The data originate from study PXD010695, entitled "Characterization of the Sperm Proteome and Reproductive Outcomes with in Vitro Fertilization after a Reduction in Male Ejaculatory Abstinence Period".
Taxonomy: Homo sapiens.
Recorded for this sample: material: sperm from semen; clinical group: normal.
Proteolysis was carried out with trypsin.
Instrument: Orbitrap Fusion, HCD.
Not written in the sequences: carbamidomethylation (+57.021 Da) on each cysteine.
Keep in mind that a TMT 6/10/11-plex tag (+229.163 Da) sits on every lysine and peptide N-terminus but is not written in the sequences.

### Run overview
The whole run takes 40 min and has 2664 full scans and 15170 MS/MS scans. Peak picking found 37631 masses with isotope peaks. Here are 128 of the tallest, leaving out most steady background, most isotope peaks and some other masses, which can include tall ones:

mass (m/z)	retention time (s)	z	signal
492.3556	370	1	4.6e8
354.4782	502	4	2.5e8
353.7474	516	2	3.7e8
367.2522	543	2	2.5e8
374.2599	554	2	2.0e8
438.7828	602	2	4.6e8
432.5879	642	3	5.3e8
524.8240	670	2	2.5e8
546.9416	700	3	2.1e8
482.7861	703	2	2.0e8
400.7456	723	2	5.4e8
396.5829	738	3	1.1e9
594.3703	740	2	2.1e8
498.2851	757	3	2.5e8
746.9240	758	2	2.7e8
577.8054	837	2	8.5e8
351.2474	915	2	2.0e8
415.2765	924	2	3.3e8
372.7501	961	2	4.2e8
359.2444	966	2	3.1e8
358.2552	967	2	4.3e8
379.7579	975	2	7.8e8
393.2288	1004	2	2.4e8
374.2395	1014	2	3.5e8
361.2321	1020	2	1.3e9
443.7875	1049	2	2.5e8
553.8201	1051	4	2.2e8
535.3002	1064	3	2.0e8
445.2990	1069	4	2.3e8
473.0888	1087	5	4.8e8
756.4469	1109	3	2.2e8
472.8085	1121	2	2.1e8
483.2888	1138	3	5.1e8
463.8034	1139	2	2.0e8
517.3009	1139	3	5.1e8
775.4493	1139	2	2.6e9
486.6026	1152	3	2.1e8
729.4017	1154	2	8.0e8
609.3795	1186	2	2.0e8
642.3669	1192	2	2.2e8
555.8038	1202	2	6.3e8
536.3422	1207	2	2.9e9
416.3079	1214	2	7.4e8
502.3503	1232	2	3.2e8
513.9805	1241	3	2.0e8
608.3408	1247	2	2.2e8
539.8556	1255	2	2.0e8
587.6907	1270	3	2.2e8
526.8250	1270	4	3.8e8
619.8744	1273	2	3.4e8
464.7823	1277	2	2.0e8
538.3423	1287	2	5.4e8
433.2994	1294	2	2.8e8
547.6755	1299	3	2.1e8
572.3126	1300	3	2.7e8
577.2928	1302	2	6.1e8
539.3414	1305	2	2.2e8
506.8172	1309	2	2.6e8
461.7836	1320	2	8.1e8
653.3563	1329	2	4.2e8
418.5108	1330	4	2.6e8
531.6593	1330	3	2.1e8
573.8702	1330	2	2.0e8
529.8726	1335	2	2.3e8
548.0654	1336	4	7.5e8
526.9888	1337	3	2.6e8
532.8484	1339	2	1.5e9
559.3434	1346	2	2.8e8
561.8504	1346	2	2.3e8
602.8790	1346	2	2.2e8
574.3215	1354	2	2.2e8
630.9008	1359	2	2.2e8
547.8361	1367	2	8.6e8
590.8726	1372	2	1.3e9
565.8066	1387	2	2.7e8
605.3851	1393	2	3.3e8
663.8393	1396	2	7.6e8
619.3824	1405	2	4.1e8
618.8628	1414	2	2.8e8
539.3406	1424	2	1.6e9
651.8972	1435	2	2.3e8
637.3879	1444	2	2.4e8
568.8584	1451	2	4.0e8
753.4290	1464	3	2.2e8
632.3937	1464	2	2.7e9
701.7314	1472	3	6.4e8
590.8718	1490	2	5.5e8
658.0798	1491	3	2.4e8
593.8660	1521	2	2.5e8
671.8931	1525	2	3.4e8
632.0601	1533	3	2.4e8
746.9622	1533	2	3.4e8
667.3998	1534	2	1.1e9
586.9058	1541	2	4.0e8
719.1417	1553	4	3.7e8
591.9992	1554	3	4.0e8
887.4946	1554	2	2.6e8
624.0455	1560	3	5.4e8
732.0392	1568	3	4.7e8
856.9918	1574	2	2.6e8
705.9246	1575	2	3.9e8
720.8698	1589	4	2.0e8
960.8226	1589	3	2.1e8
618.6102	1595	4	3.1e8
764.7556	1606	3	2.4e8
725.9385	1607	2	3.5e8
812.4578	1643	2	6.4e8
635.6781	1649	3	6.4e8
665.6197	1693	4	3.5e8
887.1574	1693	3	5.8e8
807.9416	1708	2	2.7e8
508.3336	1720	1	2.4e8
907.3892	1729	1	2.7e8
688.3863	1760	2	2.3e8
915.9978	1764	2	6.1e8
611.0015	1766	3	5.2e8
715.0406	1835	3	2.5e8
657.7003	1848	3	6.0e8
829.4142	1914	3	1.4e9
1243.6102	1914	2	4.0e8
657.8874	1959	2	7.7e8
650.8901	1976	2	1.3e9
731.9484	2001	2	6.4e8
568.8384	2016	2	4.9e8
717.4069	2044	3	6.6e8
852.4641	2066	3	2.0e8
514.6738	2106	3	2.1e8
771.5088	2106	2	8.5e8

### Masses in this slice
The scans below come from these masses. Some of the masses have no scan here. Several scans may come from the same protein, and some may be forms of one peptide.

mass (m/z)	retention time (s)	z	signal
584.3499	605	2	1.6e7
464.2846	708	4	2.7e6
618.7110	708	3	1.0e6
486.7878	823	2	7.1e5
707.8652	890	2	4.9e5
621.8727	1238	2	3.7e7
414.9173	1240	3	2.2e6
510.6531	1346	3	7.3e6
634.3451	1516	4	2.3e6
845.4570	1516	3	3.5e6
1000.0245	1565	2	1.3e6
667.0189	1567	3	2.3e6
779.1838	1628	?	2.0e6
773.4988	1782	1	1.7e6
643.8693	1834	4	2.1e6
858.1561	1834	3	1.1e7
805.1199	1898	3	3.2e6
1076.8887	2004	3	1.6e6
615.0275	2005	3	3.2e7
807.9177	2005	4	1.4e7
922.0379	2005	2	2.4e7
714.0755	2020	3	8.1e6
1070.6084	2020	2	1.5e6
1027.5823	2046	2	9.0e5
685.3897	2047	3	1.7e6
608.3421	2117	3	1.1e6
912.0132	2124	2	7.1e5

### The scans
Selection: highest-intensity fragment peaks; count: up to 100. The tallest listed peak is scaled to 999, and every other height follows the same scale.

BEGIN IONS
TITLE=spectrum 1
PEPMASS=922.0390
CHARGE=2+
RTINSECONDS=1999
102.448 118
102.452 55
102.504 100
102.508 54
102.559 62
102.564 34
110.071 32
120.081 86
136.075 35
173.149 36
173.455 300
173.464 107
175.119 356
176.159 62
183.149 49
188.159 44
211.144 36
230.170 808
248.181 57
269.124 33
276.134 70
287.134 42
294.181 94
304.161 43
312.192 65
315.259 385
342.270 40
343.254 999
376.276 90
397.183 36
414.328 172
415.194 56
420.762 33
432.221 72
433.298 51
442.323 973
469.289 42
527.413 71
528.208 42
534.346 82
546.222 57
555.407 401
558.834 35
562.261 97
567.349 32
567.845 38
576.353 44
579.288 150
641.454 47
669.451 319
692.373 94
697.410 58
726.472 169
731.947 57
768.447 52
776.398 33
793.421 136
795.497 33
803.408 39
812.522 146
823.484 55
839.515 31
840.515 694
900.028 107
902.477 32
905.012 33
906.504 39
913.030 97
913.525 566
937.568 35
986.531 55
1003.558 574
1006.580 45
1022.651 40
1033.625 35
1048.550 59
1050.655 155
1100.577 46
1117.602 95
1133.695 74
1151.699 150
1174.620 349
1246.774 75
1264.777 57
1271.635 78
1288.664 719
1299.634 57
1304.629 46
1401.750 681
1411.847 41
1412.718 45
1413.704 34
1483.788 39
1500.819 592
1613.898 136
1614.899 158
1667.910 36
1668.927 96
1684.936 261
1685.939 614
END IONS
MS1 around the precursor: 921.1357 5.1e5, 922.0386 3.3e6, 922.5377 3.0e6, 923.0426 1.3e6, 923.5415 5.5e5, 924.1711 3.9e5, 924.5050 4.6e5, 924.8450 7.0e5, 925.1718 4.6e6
Peaks accounted for: b1 (343.25); b2 (442.32); intact tag (230.17); y11 (1288.66); b6 (840.52); y12 (1401.75); y13 (1500.82); y8 (1003.56); precursor-17^2+ (913.53); b3 (555.41); a1 (315.26); y1 (175.12); y10 (1174.62); b4 (669.45); a2 (414.33); b5 (726.47); b8 (1050.66); y4 (579.29); b9 (1151.70); a6 (812.52); y6 (793.42); precursor-18^2+ (913.03); y4-17 (562.26); y9 (1117.60); y5 (692.37); int. PIT-18 (294.18); immonium F (120.08); y11-17 (1271.64); b10-18 (1246.77); b9-18 (1133.70); y3 (432.22); a3 (527.41); int. FQ (276.13); int. PIT (312.19); b10 (1264.78); y3-17 (415.19); b6-17 (823.48); y8-17 (986.53); int. PI-28 (183.15); a4 (641.45); y9-17 (1100.58); y2 (304.16); y2-17 (287.13); b11 (1411.85); a8 (1022.65); y13-17 (1483.79); y7 (906.50); int. PI (211.14); b7 (937.57); b8-17 (1033.63); int. GNP (269.12); y6-17 (776.40)
Proposed sequence: LVINGNPITIFQER
ID confidence: 0.99
Source protein: Glyceraldehyde-3-phosphate dehydrogenase (GAPDH, P04406)

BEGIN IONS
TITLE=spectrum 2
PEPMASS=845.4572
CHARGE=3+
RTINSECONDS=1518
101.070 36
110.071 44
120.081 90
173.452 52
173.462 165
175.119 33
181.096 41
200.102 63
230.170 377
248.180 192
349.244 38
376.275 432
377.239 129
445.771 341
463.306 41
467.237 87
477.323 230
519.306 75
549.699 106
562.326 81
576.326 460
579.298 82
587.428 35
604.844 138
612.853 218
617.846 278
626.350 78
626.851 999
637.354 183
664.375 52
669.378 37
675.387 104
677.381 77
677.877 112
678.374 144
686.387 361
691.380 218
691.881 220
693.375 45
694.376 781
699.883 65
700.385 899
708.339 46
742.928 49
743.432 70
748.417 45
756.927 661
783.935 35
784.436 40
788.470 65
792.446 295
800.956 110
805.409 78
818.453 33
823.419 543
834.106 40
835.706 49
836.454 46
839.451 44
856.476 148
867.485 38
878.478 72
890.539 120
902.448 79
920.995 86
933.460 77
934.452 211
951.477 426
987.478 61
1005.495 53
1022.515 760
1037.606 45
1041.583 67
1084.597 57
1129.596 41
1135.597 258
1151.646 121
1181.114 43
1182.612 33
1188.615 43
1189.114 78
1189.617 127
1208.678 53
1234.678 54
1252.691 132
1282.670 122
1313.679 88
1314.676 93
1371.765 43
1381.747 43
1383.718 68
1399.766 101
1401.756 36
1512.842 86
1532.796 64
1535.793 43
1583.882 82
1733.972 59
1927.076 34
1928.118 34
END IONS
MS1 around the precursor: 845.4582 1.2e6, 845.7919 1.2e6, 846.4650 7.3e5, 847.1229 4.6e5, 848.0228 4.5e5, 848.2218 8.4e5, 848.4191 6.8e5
Peaks accounted for: b7^2+ (626.85); b8^2+ (700.39); y4 (694.38); y7 (1022.52); b9^2+ (756.93); y5 (823.42); b6^2+ (576.33); y1 (376.28); y6 (951.48); intact tag (230.17); b4^2+ (445.77); b10^2+ (792.45); b7-18^2+ (617.85); y8 (1135.60); y2 (477.32); b8-18^2+ isotope (691.88); b8-18^2+ (691.38); y6-17 (934.45); y3 (637.35); b11^2+ (856.48); b7 (1252.69); y9 (1282.67); b6 (1151.65); b4 (890.54); b8 (1399.77); immonium F (120.08); y6-18^2+ (467.24); b9 (1512.84); b12^2+ (921.00); b10 (1583.88); y5-18 (805.41); y6-18 (933.46); b5^2+ (519.31); y10 (1383.72); int. AQ (200.10); b7-18 (1234.68); y7-17 (1005.50); b5 (1037.61); b9-17^2+ (748.42); precursor-18^3+ (839.45); b8-18 (1381.75); a8 (1371.77); b10-17^2+ isotope (784.44); immonium Q (101.07); b10-17^2+ (783.94); b1 (587.43)
Proposed sequence: KTSDFNTFLAQEGCTK
ID confidence: 0.99
Source protein: Cysteine and histidine-rich domain-containing protein 1 (CHORDC1, Q9UHD1)

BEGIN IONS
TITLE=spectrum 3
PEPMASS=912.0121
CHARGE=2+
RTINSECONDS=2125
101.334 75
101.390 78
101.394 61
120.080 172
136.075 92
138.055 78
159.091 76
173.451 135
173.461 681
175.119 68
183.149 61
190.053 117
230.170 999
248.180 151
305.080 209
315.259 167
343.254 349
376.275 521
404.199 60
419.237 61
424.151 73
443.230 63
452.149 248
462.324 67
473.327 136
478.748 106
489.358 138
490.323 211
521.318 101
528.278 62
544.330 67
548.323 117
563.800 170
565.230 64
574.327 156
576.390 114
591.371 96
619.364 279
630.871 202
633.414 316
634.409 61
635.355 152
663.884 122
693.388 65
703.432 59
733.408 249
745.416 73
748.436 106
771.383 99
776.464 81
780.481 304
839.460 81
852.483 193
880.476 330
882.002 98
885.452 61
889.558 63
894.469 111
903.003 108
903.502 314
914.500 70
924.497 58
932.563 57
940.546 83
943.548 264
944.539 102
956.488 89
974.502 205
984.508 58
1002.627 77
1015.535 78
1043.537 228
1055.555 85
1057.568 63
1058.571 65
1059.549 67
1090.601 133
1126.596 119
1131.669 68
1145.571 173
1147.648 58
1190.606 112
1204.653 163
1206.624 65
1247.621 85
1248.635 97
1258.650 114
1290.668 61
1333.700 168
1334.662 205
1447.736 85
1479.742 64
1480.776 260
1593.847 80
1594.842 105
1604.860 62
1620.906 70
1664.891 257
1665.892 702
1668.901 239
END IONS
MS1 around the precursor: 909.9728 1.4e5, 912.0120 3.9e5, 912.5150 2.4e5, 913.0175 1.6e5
Peaks accounted for: intact tag (230.17); y1 (376.28); b1 (343.25); b5 (880.48); y4 (633.41); precursor-17^2+ (903.50); y5 (780.48); b3 (619.36); y6 (943.55); y10 (1480.78); b4 (733.41); b6 (1043.54); b2 (490.32); b9 (1334.66); a5 (852.48); immonium F (120.08); y9 (1333.70); a1 (315.26); y8 (1204.65); y2 (489.36); y7 (1090.60); y3 (576.39); b7 (1190.61); precursor-18^2+ (903.00); b8 isotope (1248.64); a3 (591.37); immonium Y (136.08); b10 (1447.74); b8 (1247.62); a2 (462.32)
Proposed sequence: LFENFYFGSLK
ID confidence: 0.99
Source protein: Isoform 2 of Activating signal cointegrator 1 complex subunit 1 (ASCC1, Q8N9N2-2)

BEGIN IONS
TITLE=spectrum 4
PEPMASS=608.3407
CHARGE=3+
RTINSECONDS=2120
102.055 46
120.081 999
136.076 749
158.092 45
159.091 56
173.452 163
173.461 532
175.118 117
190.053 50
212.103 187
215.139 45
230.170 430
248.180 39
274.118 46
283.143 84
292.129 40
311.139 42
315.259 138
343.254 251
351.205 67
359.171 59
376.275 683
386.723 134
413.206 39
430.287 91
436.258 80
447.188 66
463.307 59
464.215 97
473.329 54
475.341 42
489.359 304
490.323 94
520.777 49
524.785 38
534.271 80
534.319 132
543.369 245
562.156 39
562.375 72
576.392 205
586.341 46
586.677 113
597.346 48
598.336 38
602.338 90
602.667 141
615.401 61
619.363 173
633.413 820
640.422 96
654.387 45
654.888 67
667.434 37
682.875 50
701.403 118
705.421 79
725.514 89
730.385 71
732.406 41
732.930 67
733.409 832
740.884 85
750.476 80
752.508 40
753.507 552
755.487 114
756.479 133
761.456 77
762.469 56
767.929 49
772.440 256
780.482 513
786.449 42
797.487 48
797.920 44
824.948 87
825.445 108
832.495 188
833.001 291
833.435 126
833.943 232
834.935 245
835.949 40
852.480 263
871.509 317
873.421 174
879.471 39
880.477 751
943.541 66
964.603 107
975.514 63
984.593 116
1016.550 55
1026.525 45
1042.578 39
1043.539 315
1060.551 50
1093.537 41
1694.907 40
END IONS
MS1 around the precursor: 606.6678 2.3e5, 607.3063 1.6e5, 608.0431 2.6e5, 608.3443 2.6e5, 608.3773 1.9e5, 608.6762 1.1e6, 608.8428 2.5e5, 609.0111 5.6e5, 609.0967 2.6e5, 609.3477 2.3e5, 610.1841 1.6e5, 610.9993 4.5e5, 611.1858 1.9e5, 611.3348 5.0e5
The same neutral mass as scan 3, in a different charge state and at about the same time. Recurring here: that scan's b5, b6, y1, y2, y3, y4, y5 and y6.
Peaks accounted for: immonium F (120.08); b4 (733.41); y4 (633.41); b5 (880.48); immonium Y (136.08); y1 (376.28); y5 (780.48); intact tag (230.17); b6 (1043.54); y2 (489.36); a5 (852.48); b1 (343.25); y3 (576.39); b3 (619.36); precursor-17^3+ (602.67); a1 (315.26); b2 (490.32); precursor-18^3+ (602.34); y10^2+ (740.88); int. FY-28 (283.14); y6 (943.54); y4-18 (615.40); y5-18 (762.47); int. FGS-18 (274.12); immonium E (102.06); int. FY (311.14); int. FGS (292.13)
Proposed sequence: LFENFYFGSLK
ID confidence: 0.90
Source protein: Isoform 2 of Activating signal cointegrator 1 complex subunit 1 (ASCC1, Q8N9N2-2)

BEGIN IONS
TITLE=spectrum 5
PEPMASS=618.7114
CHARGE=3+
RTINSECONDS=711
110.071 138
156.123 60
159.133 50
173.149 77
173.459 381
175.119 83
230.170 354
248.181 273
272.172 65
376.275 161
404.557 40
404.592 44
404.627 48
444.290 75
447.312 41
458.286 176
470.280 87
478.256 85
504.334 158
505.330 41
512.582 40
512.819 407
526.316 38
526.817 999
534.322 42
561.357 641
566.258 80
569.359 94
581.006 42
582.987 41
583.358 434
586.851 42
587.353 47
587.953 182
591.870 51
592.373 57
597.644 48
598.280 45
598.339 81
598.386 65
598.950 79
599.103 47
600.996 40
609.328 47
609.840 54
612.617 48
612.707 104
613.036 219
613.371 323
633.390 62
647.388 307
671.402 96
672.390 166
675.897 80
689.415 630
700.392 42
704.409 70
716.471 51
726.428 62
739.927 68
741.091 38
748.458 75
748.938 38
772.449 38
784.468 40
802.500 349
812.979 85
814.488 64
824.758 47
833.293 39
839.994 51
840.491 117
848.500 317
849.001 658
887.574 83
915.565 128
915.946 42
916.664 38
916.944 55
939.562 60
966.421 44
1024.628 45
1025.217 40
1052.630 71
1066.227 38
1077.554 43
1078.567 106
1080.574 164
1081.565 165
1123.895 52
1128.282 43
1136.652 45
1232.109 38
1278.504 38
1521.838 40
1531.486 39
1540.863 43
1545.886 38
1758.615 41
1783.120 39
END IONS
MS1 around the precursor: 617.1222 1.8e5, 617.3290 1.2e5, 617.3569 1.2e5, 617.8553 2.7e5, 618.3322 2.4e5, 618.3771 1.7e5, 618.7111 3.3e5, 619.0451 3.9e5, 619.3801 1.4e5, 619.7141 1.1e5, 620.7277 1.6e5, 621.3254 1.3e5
Peaks accounted for: b6^2+ (526.82); y4 (561.36); y5 (689.42); b7^2+ (583.36); intact tag (230.17); y6 (802.50); precursor-17^3+ isotope (613.37); b8^2+ (647.39); precursor-17^3+ (613.04); b5^2+ (458.29); y5-17 (672.39); y1 (376.28); y3 (504.33); immonium H (110.07); b5 (915.57); precursor-18^3+ (612.71); y7^2+ (470.28); a5 (887.57); b9^2+ (675.90); y11^2+ (748.46); b6 (1052.63); b10^2+ (704.41); b11^2+ (739.93); y7 (939.56); b2 (716.47); a6 (1024.63); y2 (447.31)
Proposed sequence: EKAGAHLQGGAK
ID confidence: 0.99
Source protein: Glyceraldehyde-3-phosphate dehydrogenase (GAPDH, P04406)

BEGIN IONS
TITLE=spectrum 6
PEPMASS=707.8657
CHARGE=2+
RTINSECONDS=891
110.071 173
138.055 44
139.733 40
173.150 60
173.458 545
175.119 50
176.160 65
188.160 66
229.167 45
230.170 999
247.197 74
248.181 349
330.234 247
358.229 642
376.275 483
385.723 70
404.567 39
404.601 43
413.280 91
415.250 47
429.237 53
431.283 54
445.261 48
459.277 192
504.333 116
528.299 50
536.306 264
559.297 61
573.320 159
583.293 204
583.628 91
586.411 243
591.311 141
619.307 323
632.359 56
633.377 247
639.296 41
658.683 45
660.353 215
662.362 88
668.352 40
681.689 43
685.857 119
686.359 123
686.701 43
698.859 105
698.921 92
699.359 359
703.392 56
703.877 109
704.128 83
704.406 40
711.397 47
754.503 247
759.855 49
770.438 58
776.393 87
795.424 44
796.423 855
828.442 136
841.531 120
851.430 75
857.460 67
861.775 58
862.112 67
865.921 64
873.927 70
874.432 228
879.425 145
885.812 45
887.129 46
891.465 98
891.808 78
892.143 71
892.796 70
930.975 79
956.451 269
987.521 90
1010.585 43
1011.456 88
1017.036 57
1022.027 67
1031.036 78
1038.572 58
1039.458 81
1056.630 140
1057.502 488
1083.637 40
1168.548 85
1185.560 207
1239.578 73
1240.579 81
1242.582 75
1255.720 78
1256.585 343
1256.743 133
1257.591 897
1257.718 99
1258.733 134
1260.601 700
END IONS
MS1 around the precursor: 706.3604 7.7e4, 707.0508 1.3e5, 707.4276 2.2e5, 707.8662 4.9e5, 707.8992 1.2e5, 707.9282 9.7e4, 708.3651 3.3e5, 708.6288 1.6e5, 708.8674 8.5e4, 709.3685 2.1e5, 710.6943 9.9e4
Peaks accounted for: intact tag (230.17); y4 (796.42); b1 (358.23); y6 (1057.50); y1 (376.28); b3 (619.31); y5 (956.45); y2 (536.31); a1 (330.23); b2 (459.28); b5 (879.43); a3 (591.31); precursor-18^2+ (698.86); a6 (1011.46); b6 (1039.46); a5 (851.43); a2 (431.28)
Proposed sequence: QTCPYCK
ID confidence: 0.99
Source protein: E3 ubiquitin ligase RNF121 (RNF121, Q9H920) (or a close relative)
Apparently also in the isolation window: QSQSPAPIK, charge 2, m/z 707.43; its peaks: b2 (445.26); b3 (573.32); y3 (586.41); b4 (660.35); y5 (754.50); b6 (828.44); y6 (841.53); b8 (1038.57); y8 (1056.63)

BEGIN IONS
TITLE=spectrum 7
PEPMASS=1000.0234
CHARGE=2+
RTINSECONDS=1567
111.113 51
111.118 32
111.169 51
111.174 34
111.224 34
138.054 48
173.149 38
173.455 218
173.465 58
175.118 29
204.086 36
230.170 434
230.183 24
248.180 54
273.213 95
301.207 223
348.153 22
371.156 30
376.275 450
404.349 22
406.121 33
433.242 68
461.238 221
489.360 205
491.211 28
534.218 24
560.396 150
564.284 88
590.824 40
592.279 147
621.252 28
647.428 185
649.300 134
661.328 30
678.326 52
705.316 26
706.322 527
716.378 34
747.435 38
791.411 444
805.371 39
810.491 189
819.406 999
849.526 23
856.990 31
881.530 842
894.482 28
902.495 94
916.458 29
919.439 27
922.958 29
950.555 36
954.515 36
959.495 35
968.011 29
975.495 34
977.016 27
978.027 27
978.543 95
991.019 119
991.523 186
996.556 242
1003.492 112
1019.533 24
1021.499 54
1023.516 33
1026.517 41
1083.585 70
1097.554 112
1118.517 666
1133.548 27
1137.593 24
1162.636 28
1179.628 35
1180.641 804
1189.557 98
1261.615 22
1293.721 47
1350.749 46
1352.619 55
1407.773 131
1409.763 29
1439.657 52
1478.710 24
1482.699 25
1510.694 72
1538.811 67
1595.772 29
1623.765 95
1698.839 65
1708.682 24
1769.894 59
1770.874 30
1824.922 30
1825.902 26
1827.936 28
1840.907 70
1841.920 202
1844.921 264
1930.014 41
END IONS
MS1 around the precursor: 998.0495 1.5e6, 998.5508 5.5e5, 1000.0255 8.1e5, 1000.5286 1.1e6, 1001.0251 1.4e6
Peaks accounted for: b6 (819.41); y6 (881.53); y9 (1180.64); b9 (1118.52); b5 (706.32); y1 (376.28); a6 (791.41); intact tag (230.17); y7 (996.56); b1 (301.21); b2 (461.24); y2 (489.36); y5 (810.49); precursor-18^2+ isotope (991.52); y4 (647.43); y3 (560.40); b3 (592.28); b4 (649.30); y12 (1407.77); precursor-18^2+ (991.02); b8 (1003.49); b10 (1189.56); b14 (1623.77); a1 (273.21); y7-18 (978.54); a3 (564.28); b13 (1510.69); y8 (1083.59); a2 (433.24); y13 (1538.81); y14 (1698.84); b11 (1352.62); a5 (678.33); b12 (1439.66); y10 (1293.72); y11 (1350.75); y9^2+ (590.82); a8 (975.50); int. CMGG (406.12); int. PSN(+0.98)A (371.16); a14 (1595.77); b7 (916.46); int. PSN(+0.98)AYS (621.25); y9-18 (1162.64); a13 (1482.70); int. PSN(+0.98)AY (534.22)
Proposed sequence: ACMGGLPSN(+0.98)AYSAIK
ID confidence: 0.99
Source protein: Cathepsin F (CTSF, Q9UBX1)

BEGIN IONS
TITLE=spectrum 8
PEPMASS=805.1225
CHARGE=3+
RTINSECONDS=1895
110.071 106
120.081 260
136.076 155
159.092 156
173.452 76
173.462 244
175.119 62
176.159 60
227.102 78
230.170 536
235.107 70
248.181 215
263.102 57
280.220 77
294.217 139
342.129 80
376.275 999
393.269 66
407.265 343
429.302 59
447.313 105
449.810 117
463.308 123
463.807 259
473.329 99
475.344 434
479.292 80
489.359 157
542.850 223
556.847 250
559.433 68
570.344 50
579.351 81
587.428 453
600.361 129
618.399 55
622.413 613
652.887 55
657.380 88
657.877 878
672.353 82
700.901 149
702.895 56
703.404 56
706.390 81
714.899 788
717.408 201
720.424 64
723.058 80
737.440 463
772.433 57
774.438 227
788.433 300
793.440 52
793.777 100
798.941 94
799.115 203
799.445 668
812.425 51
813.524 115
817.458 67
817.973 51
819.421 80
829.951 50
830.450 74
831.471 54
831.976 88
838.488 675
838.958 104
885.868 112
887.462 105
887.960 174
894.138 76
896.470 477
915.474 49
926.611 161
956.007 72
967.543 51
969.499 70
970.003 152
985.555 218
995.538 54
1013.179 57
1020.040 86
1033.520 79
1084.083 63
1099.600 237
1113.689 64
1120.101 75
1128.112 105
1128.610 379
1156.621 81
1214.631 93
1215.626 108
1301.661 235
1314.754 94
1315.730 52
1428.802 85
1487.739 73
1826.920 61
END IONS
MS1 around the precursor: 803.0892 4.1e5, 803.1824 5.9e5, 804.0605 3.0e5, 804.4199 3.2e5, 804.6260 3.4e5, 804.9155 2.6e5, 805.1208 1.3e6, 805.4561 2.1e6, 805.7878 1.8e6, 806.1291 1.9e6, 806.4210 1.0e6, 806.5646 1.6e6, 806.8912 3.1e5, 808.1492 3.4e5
Peaks accounted for: y1 (376.28); b7^2+ (657.88); b8^2+ (714.90); y5 (838.49); precursor-17^3+ (799.45); y3 (622.41); intact tag (230.17); b11^2+ (896.47); y4 (737.44); b1 (587.43); y2 (475.34); b3^2+ (407.27); b9^2+ (788.43); immonium F (120.08); b4^2+ (463.81); b5^2+ (556.85); y7 (1099.60); y9 (1301.66); y6 (985.56); precursor-18^3+ (799.12); b11-17^2+ (887.96); b4 (926.61); immonium W (159.09); b12^2+ (970.00); b1^2+ (294.22); b6^2+ (600.36); b3 (813.52); y8 isotope (1215.63); b11-18^2+ (887.46); b10^2+ (838.96); b7 (1314.75); y8 (1214.63); b8 (1428.80); b8-17^2+ (706.39); int. PE (227.10); b10-17^2+ (830.45); y10 (1487.74); int. DF-28 (235.11); a1 (559.43); y13 (1826.92); int. DF (263.10); y6-18 (967.54); b10-18^2+ (829.95)
Proposed sequence: KPELWSDNFTDFVK
ID confidence: 0.90
Source protein: Serine/threonine-protein kinase 4 (STK4, Q13043)

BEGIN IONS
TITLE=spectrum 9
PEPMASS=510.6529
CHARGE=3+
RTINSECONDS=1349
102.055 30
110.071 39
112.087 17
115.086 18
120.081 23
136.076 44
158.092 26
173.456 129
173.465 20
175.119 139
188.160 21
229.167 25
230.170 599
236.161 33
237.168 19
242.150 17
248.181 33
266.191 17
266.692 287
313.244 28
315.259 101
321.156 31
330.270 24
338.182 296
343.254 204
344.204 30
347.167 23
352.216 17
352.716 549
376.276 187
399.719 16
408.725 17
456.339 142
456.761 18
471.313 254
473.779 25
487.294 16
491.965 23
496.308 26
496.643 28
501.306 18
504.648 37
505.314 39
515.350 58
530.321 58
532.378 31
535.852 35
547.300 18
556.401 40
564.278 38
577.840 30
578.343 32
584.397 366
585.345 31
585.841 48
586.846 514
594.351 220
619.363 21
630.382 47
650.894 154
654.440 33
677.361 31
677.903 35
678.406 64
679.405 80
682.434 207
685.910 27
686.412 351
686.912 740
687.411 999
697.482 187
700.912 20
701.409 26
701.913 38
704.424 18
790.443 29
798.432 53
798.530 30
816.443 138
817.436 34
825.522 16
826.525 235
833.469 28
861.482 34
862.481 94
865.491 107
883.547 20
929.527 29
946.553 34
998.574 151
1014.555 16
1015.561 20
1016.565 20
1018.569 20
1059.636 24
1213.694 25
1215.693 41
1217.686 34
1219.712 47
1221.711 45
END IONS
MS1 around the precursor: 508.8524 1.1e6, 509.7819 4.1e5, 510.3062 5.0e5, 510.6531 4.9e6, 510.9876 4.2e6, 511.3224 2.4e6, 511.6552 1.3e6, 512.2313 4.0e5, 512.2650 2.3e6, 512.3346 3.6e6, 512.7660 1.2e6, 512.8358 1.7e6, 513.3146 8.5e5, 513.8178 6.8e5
Peaks accounted for: intact tag (230.17); y4^2+ (352.72); b3 (584.40); y4-18 (686.41); y2^2+ (266.69); b2 (471.31); b5 (826.53); y8^2+ (594.35); b1 (343.25); y1 (376.28); b4 (697.48); b7 (998.57); y5-17 (816.44); a1 (315.26); y2-17 (515.35); y7^2+ (530.32); y8-17^2+ (585.84); y3-17 (630.38); a3 (556.40); precursor-18^3+ (504.65); y6 (946.55); b8^2+ isotope (578.34); y2 (532.38); y8-18^2+ (585.35); b8^2+ (577.84); immonium E (102.06); a5 (798.53); y4-17^2+ (344.20); y6-17 (929.53); y5 (833.47); y6^2+ (473.78); y7 (1059.64); b6 (883.55); y4 (704.42); immonium R-17 (112.09); int. QL (242.15); y5-17^2+ (408.73)
Proposed sequence: IQLLEGDRK
ID confidence: 0.99
Source protein: Outer dynein arm-docking complex subunit 3 (ODAD3, A5D8V7)

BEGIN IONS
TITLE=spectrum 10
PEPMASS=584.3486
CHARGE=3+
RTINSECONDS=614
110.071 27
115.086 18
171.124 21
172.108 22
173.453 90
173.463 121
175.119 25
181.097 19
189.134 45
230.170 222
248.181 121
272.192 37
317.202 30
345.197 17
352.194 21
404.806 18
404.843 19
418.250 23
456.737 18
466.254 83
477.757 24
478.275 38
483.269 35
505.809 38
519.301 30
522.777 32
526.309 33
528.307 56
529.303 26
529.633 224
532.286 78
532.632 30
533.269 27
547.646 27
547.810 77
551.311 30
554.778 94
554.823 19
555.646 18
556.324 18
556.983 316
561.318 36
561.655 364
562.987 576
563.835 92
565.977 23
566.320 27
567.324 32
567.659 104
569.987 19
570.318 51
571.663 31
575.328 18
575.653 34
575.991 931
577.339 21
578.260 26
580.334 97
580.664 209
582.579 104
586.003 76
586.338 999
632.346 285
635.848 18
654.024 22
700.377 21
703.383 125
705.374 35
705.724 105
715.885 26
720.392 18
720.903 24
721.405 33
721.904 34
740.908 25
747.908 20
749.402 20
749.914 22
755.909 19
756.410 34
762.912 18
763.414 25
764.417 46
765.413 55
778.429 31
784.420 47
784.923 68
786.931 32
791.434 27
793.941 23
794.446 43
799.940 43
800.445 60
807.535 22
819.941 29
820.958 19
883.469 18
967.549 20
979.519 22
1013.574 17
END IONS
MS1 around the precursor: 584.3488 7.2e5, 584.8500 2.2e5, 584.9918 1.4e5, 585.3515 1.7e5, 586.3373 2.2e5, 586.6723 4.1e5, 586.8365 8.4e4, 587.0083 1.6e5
Peaks accounted for: no ion series assigned
Proposed sequence: unassigned

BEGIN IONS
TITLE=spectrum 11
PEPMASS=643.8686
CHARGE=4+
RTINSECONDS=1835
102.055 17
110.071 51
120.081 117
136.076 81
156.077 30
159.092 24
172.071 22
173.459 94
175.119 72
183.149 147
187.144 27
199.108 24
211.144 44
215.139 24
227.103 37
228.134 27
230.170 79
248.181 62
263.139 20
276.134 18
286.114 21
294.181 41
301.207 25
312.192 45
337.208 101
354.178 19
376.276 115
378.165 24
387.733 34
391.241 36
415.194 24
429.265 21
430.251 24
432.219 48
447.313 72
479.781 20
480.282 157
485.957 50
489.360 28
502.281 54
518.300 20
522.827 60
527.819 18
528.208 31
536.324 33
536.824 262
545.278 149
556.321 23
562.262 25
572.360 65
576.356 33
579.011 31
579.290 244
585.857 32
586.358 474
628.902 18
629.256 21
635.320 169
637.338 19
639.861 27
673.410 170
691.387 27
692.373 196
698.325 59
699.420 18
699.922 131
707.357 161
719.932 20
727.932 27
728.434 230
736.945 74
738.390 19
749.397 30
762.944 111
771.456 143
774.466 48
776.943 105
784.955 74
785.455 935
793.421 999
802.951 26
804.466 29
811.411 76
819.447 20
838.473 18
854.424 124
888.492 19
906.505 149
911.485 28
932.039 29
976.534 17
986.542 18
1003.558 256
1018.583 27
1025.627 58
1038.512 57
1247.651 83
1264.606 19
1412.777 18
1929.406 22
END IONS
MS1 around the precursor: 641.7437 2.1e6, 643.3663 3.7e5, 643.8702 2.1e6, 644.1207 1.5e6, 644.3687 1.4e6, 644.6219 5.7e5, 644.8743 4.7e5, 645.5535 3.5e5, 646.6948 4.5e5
Relative to scan 1, the neutral mass is about 729.38 Da heavier. Shared peaks include that scan's y1, y3, y4, y5, y6, y7 and y8.
Peaks accounted for: y6 (793.42); b11^2+ (785.46); b7^2+ (586.36); b6^2+ (536.82); y8 (1003.56); y4 (579.29); b10^2+ (728.43); y5 (692.37); b5^2+ (480.28); y7 (906.51); b3 (545.28); int. PI-28 (183.15); b9^2+ (699.92); immonium F (120.08); b11-17^2+ (776.94); intact tag (230.17); y1 (175.12); y8^2+ (502.28); y3 (432.22); int. PIT (312.19); int. PI (211.14); int. PIT-18 (294.18); b14-18^2+ (932.04); int. IN (228.13); int. IT-28 (187.14); b1 (301.21); y4-17 (562.26); int. IT (215.14); y3-17 (415.19); b2 (430.25); int. NG (172.07); int. NGN (286.11); y7-18 (888.49); int. FQ (276.13); b6-18^2+ (527.82); immonium E (102.06)
Proposed sequence: AEN(+0.98)GKLVINGNPITIFQER
ID confidence: 0.99
Source protein: Glyceraldehyde-3-phosphate dehydrogenase (GAPDH, P04406)

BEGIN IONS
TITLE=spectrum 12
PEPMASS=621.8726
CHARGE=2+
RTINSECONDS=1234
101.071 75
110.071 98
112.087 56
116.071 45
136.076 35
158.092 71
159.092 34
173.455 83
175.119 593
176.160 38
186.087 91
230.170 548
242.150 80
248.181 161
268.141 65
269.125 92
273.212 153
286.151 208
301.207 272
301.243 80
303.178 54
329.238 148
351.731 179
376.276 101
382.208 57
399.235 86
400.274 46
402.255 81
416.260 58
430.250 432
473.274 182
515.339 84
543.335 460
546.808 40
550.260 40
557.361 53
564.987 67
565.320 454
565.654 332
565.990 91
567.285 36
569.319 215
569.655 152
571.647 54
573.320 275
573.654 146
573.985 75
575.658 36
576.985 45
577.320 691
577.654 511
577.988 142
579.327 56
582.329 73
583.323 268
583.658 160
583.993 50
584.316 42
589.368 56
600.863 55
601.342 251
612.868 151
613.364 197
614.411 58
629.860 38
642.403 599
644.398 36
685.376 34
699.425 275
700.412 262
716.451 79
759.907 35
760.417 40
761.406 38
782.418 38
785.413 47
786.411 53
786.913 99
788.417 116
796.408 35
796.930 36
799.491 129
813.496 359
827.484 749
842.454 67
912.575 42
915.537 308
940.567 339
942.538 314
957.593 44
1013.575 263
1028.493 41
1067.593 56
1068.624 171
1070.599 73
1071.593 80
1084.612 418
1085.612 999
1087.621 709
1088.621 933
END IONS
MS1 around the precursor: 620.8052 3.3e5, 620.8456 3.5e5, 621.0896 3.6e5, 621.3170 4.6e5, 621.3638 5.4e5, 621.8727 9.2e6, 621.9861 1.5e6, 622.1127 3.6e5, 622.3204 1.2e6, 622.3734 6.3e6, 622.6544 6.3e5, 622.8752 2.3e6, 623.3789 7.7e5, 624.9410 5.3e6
Peaks accounted for: b6 (827.48); b4 (642.40); y1 (175.12); intact tag (230.17); b3 (543.34); b2 (430.25); y7 (813.50); b7 (940.57); y8 (942.54); b5 (699.43); b1 (301.21); y6 (700.41); y5 (601.34); y2-17 (286.15); precursor-17^2+ (613.36); b8 (1068.62); a1 (273.21); precursor-18^2+ (612.87); a6 (799.49); y3-17 (399.24); a3 (515.34); a2 (402.26); immonium Q (101.07); y1-17 (158.09); y3 (416.26); a4 (614.41); immonium R-17 (112.09); y2 (303.18); a7 (912.58); y5-17 (584.32)
Proposed sequence: AELVGQLQR
ID confidence: 0.99
Source protein: Phospholysine phosphohistidine inorganic pyrophosphate phosphatase (LHPP, Q9H008)

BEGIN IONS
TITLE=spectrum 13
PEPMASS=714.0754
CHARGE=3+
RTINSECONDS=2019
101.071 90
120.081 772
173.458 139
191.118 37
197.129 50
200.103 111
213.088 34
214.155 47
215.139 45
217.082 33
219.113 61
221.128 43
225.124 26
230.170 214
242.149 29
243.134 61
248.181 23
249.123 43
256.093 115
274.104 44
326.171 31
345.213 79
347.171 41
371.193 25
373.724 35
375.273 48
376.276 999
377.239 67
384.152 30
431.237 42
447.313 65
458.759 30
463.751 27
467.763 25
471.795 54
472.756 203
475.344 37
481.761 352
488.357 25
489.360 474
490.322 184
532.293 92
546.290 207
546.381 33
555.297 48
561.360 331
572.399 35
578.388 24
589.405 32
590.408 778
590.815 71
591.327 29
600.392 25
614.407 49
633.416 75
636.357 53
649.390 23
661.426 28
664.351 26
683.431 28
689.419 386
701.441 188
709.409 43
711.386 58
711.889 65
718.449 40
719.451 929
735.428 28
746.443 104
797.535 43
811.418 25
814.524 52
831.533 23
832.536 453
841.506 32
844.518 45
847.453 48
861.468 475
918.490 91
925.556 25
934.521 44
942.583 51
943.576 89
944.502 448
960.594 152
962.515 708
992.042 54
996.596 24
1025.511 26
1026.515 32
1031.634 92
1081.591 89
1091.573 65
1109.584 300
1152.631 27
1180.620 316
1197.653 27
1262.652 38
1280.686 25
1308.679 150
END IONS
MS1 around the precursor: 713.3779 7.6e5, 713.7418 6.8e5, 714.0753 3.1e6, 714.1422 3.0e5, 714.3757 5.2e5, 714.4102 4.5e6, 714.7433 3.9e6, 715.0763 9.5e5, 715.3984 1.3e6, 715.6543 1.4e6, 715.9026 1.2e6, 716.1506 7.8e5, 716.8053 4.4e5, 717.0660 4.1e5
Peaks accounted for: y1 (376.28); y4 (719.45); y3 (590.41); immonium F (120.08); b7 (962.52); b6 (861.47); y2 (489.36); y5 (832.54); b7-18 (944.50); b4 (689.42); b3 (561.36); b9 (1180.62); b8 (1109.58); intact tag (230.17); y4-18 (701.44); b2 (490.32); y6 (960.59); b10 (1308.68); int. GDT-18 (256.09); int. AQ (200.10); b5 (746.44); y7 (1031.63); immonium Q (101.07); a8 (1081.59); b1 (377.24); b8-18 (1091.57); int. FA (219.11); int. LE (243.13); y6-18^2+ (471.80); y5-18 (814.52); y6-18 (942.58); int. TL-18 (197.13); int. QL-28 (214.16); int. TL (215.14); a7 (934.52); int. GDT (274.10); int. TF-28 (221.13); int. TF (249.12); int. FAQ (347.17); a5 (718.45); int. FA-28 (191.12); y3-18 (572.40); int. DT (217.08); int. QL (242.15); a4 (661.43); a9 (1152.63); int. LE-18 (225.12); int. QLE (371.19); a10 (1280.69)
Proposed sequence: FLAQGDTFAQLETLK
ID confidence: 0.99
Source protein: Outer dynein arm-docking complex subunit 3 (ODAD3, A5D8V7)

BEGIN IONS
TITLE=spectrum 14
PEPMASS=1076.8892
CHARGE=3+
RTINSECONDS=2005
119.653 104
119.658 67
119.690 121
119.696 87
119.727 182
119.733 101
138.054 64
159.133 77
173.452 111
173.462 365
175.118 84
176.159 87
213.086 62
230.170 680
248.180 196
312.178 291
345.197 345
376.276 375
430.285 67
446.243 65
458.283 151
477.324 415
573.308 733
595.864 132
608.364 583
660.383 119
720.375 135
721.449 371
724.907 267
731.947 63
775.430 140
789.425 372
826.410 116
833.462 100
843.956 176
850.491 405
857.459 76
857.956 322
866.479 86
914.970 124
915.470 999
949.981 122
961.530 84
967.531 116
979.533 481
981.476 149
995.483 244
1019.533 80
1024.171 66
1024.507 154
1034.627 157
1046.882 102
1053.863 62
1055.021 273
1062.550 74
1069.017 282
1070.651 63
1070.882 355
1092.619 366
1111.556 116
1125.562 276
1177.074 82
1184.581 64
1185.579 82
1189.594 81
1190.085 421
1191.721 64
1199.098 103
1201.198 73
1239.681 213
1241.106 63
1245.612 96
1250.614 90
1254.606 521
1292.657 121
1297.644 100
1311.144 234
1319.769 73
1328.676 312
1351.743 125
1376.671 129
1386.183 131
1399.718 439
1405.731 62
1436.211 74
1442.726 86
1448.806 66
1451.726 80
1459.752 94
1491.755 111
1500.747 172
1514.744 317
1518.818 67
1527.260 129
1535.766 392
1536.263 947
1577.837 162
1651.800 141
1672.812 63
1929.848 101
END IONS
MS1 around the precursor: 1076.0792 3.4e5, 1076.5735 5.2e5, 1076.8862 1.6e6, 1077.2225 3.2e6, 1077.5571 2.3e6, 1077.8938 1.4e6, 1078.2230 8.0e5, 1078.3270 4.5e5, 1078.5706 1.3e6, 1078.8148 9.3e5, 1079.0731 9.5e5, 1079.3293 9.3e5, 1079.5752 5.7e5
Peaks accounted for: b11^2+ (915.47); b3 (573.31); intact tag (230.17); y3 (608.36); b16^2+ (1254.61); y6 (979.53); y9 (1399.72); b15^2+ (1190.09); y2 (477.32); y5 (850.49); y1 (376.28); b9^2+ (789.43); y4 (721.45); y7 (1092.62); precursor-18^3+ (1070.88); b1 (345.20); b10^2+ (857.96); y10 (1514.74); y17^2+ (1328.68); b13^2+ (1069.02); b14^2+ (1125.56); b8^2+ (724.91); b12^2+ (995.48); b17^2+ (1311.14); y8 (1239.68); b9 (1577.84); b2 (458.28); y11 (1651.80); b4 (720.38); b6^2+ (595.86); y18^2+ (1386.18); b18^2+ (1376.67); b7^2+ (660.38); y11^2+ (826.41); b5 (833.46); b16-18^2+ (1245.61); y19^2+ (1442.73); y6-18 (961.53); y15-18^2+ (1189.59); b7 (1319.77); a2 (430.29); b8 (1448.81)
Proposed sequence: DIDFLKEEEHDCFLEEIMTK
ID confidence: 0.99
Source protein: Inosine-5'-monophosphate dehydrogenase 2 (IMPDH2, P12268)

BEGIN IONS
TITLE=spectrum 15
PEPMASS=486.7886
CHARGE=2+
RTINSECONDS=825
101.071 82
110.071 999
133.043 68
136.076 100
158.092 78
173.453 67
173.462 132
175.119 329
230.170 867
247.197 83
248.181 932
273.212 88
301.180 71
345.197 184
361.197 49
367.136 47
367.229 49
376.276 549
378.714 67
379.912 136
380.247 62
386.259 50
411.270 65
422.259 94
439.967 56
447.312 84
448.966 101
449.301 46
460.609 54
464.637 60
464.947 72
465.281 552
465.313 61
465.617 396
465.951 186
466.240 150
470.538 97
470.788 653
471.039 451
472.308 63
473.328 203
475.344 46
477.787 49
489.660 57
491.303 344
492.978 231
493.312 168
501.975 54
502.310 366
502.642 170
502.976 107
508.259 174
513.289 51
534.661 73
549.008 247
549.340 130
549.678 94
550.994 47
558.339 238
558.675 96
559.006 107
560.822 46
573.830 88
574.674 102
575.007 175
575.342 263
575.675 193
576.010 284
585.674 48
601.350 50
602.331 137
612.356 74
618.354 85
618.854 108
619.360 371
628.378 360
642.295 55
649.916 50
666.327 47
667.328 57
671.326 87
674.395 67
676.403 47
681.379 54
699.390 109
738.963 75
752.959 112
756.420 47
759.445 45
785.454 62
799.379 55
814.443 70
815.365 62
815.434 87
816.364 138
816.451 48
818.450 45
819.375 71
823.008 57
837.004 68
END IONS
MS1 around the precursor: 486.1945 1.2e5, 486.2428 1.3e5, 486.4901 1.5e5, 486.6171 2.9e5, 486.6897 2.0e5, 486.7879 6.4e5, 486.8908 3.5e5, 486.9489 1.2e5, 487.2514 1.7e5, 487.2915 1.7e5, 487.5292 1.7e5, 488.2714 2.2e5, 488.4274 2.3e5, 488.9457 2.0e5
Peaks accounted for: intact tag (230.17); y6 (628.38); y1 (175.12); b1 (345.20); b5 (699.39); y1-17 (158.09); b4 (612.36); b5-18 (681.38); b3 (513.29); precursor-18^2+ (477.79)
Proposed sequence: DPAVSVR
ID confidence: 0.90
Source protein: Condensin-2 complex subunit D3 (NCAPD3, P42695)

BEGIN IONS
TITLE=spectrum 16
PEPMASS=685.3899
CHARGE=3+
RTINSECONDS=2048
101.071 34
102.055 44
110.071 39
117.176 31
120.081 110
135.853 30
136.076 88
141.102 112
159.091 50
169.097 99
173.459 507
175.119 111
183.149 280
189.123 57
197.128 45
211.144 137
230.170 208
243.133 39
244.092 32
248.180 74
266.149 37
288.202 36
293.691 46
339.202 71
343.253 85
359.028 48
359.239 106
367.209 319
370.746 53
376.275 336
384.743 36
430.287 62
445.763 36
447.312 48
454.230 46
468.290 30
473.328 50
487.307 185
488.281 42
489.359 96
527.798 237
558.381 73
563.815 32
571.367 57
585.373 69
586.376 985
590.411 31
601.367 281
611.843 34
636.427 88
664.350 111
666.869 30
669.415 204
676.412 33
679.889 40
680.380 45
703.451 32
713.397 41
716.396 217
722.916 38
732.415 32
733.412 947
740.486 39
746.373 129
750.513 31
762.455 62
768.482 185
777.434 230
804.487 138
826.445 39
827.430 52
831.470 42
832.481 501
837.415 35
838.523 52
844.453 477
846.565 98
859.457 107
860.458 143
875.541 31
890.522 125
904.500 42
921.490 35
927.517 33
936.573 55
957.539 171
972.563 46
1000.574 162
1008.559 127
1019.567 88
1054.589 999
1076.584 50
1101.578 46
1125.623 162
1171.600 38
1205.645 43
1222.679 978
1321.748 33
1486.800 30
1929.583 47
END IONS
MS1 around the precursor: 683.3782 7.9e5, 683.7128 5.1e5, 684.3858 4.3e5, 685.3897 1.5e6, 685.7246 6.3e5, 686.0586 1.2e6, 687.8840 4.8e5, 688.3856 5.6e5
Peaks accounted for: y9 (1054.59); b4 (586.38); y11 (1222.68); b5 (733.41); b6 (832.48); y7 (844.45); y5 (601.37); int. PI-28 (183.15); y9^2+ (527.80); y6 (716.40); intact tag (230.17); b5-64 (669.42); b3 (487.31); b6-64 (768.48); y8 (957.54); y10 (1125.62); b8 (1000.57); a6 (804.49); int. PI (211.14); int. PA-28 (141.10); y1 (175.12); y3 (359.24); int. PA (169.10); b1 (343.25); a4 (558.38); int. PIQ (339.20); b2 (430.29); b8-64 (936.57); y7-17 (827.43); int. PIQD (454.23); int. VP (197.13); immonium E (102.06); y11-17 (1205.65); y4 (488.28); int. LE (243.13); y7-18 (826.45); int. PAP (266.15); y2 (288.20); y11^2+ (611.84); immonium Q (101.07); y12 (1321.75); int. QD (244.09)
Proposed sequence: LSGVM(+15.99)VPAPIQDLEALR
ID confidence: 0.99
Source protein: Ataxin-10 (ATXN10, Q9UBB4)

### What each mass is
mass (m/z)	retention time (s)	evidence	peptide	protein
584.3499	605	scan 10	unknown	-
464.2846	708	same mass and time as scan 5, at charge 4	EKAGAHLQGGAK	GAPDH
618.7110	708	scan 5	EKAGAHLQGGAK	GAPDH
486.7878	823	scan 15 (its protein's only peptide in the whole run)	DPAVSVR	NCAPD3 (rests on one peptide)
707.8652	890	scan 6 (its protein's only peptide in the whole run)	QTCPYCK	RNF121 (or a close relative) (rests on one peptide)
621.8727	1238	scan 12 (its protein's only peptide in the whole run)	AELVGQLQR	LHPP (rests on one peptide)
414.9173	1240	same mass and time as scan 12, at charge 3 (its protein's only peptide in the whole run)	AELVGQLQR	LHPP (rests on one peptide)
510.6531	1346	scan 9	IQLLEGDRK	ODAD3
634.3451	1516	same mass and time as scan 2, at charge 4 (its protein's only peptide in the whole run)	KTSDFNTFLAQEGCTK	CHORDC1 (rests on one peptide)
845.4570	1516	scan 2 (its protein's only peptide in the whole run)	KTSDFNTFLAQEGCTK	CHORDC1 (rests on one peptide)
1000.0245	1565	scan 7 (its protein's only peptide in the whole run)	ACMGGLPSN(+0.98)AYSAIK	CTSF (rests on one peptide)
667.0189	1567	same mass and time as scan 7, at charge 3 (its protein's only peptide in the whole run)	ACMGGLPSN(+0.98)AYSAIK	CTSF (rests on one peptide)
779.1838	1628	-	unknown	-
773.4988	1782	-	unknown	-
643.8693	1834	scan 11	AEN(+0.98)GKLVINGNPITIFQER	GAPDH
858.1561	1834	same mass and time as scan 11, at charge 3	AEN(+0.98)GKLVINGNPITIFQER	GAPDH
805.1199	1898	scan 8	KPELWSDNFTDFVK	STK4
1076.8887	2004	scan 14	DIDFLKEEEHDCFLEEIMTK	IMPDH2
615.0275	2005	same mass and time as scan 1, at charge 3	LVINGNPITIFQER	GAPDH
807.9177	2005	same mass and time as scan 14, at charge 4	DIDFLKEEEHDCFLEEIMTK	IMPDH2
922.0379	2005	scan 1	LVINGNPITIFQER	GAPDH
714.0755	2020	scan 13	FLAQGDTFAQLETLK	ODAD3
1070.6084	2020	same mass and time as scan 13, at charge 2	FLAQGDTFAQLETLK	ODAD3
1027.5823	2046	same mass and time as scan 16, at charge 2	LSGVM(+15.99)VPAPIQDLEALR	ATXN10
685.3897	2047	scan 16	LSGVM(+15.99)VPAPIQDLEALR	ATXN10
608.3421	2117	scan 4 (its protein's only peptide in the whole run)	LFENFYFGSLK	ASCC1 (rests on one peptide)
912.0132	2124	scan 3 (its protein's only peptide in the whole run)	LFENFYFGSLK	ASCC1 (rests on one peptide)

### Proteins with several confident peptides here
- Scans 1, 5 and 11: 3 peptides of Glyceraldehyde-3-phosphate dehydrogenase (GAPDH, P04406). These scans cover residues 62-80 and 106-117 of its 335 residues.
- Scans 9 and 13: 2 peptides of Outer dynein arm-docking complex subunit 3 (ODAD3, A5D8V7). These scans cover residues 78-86 and 378-392 of its 595 residues.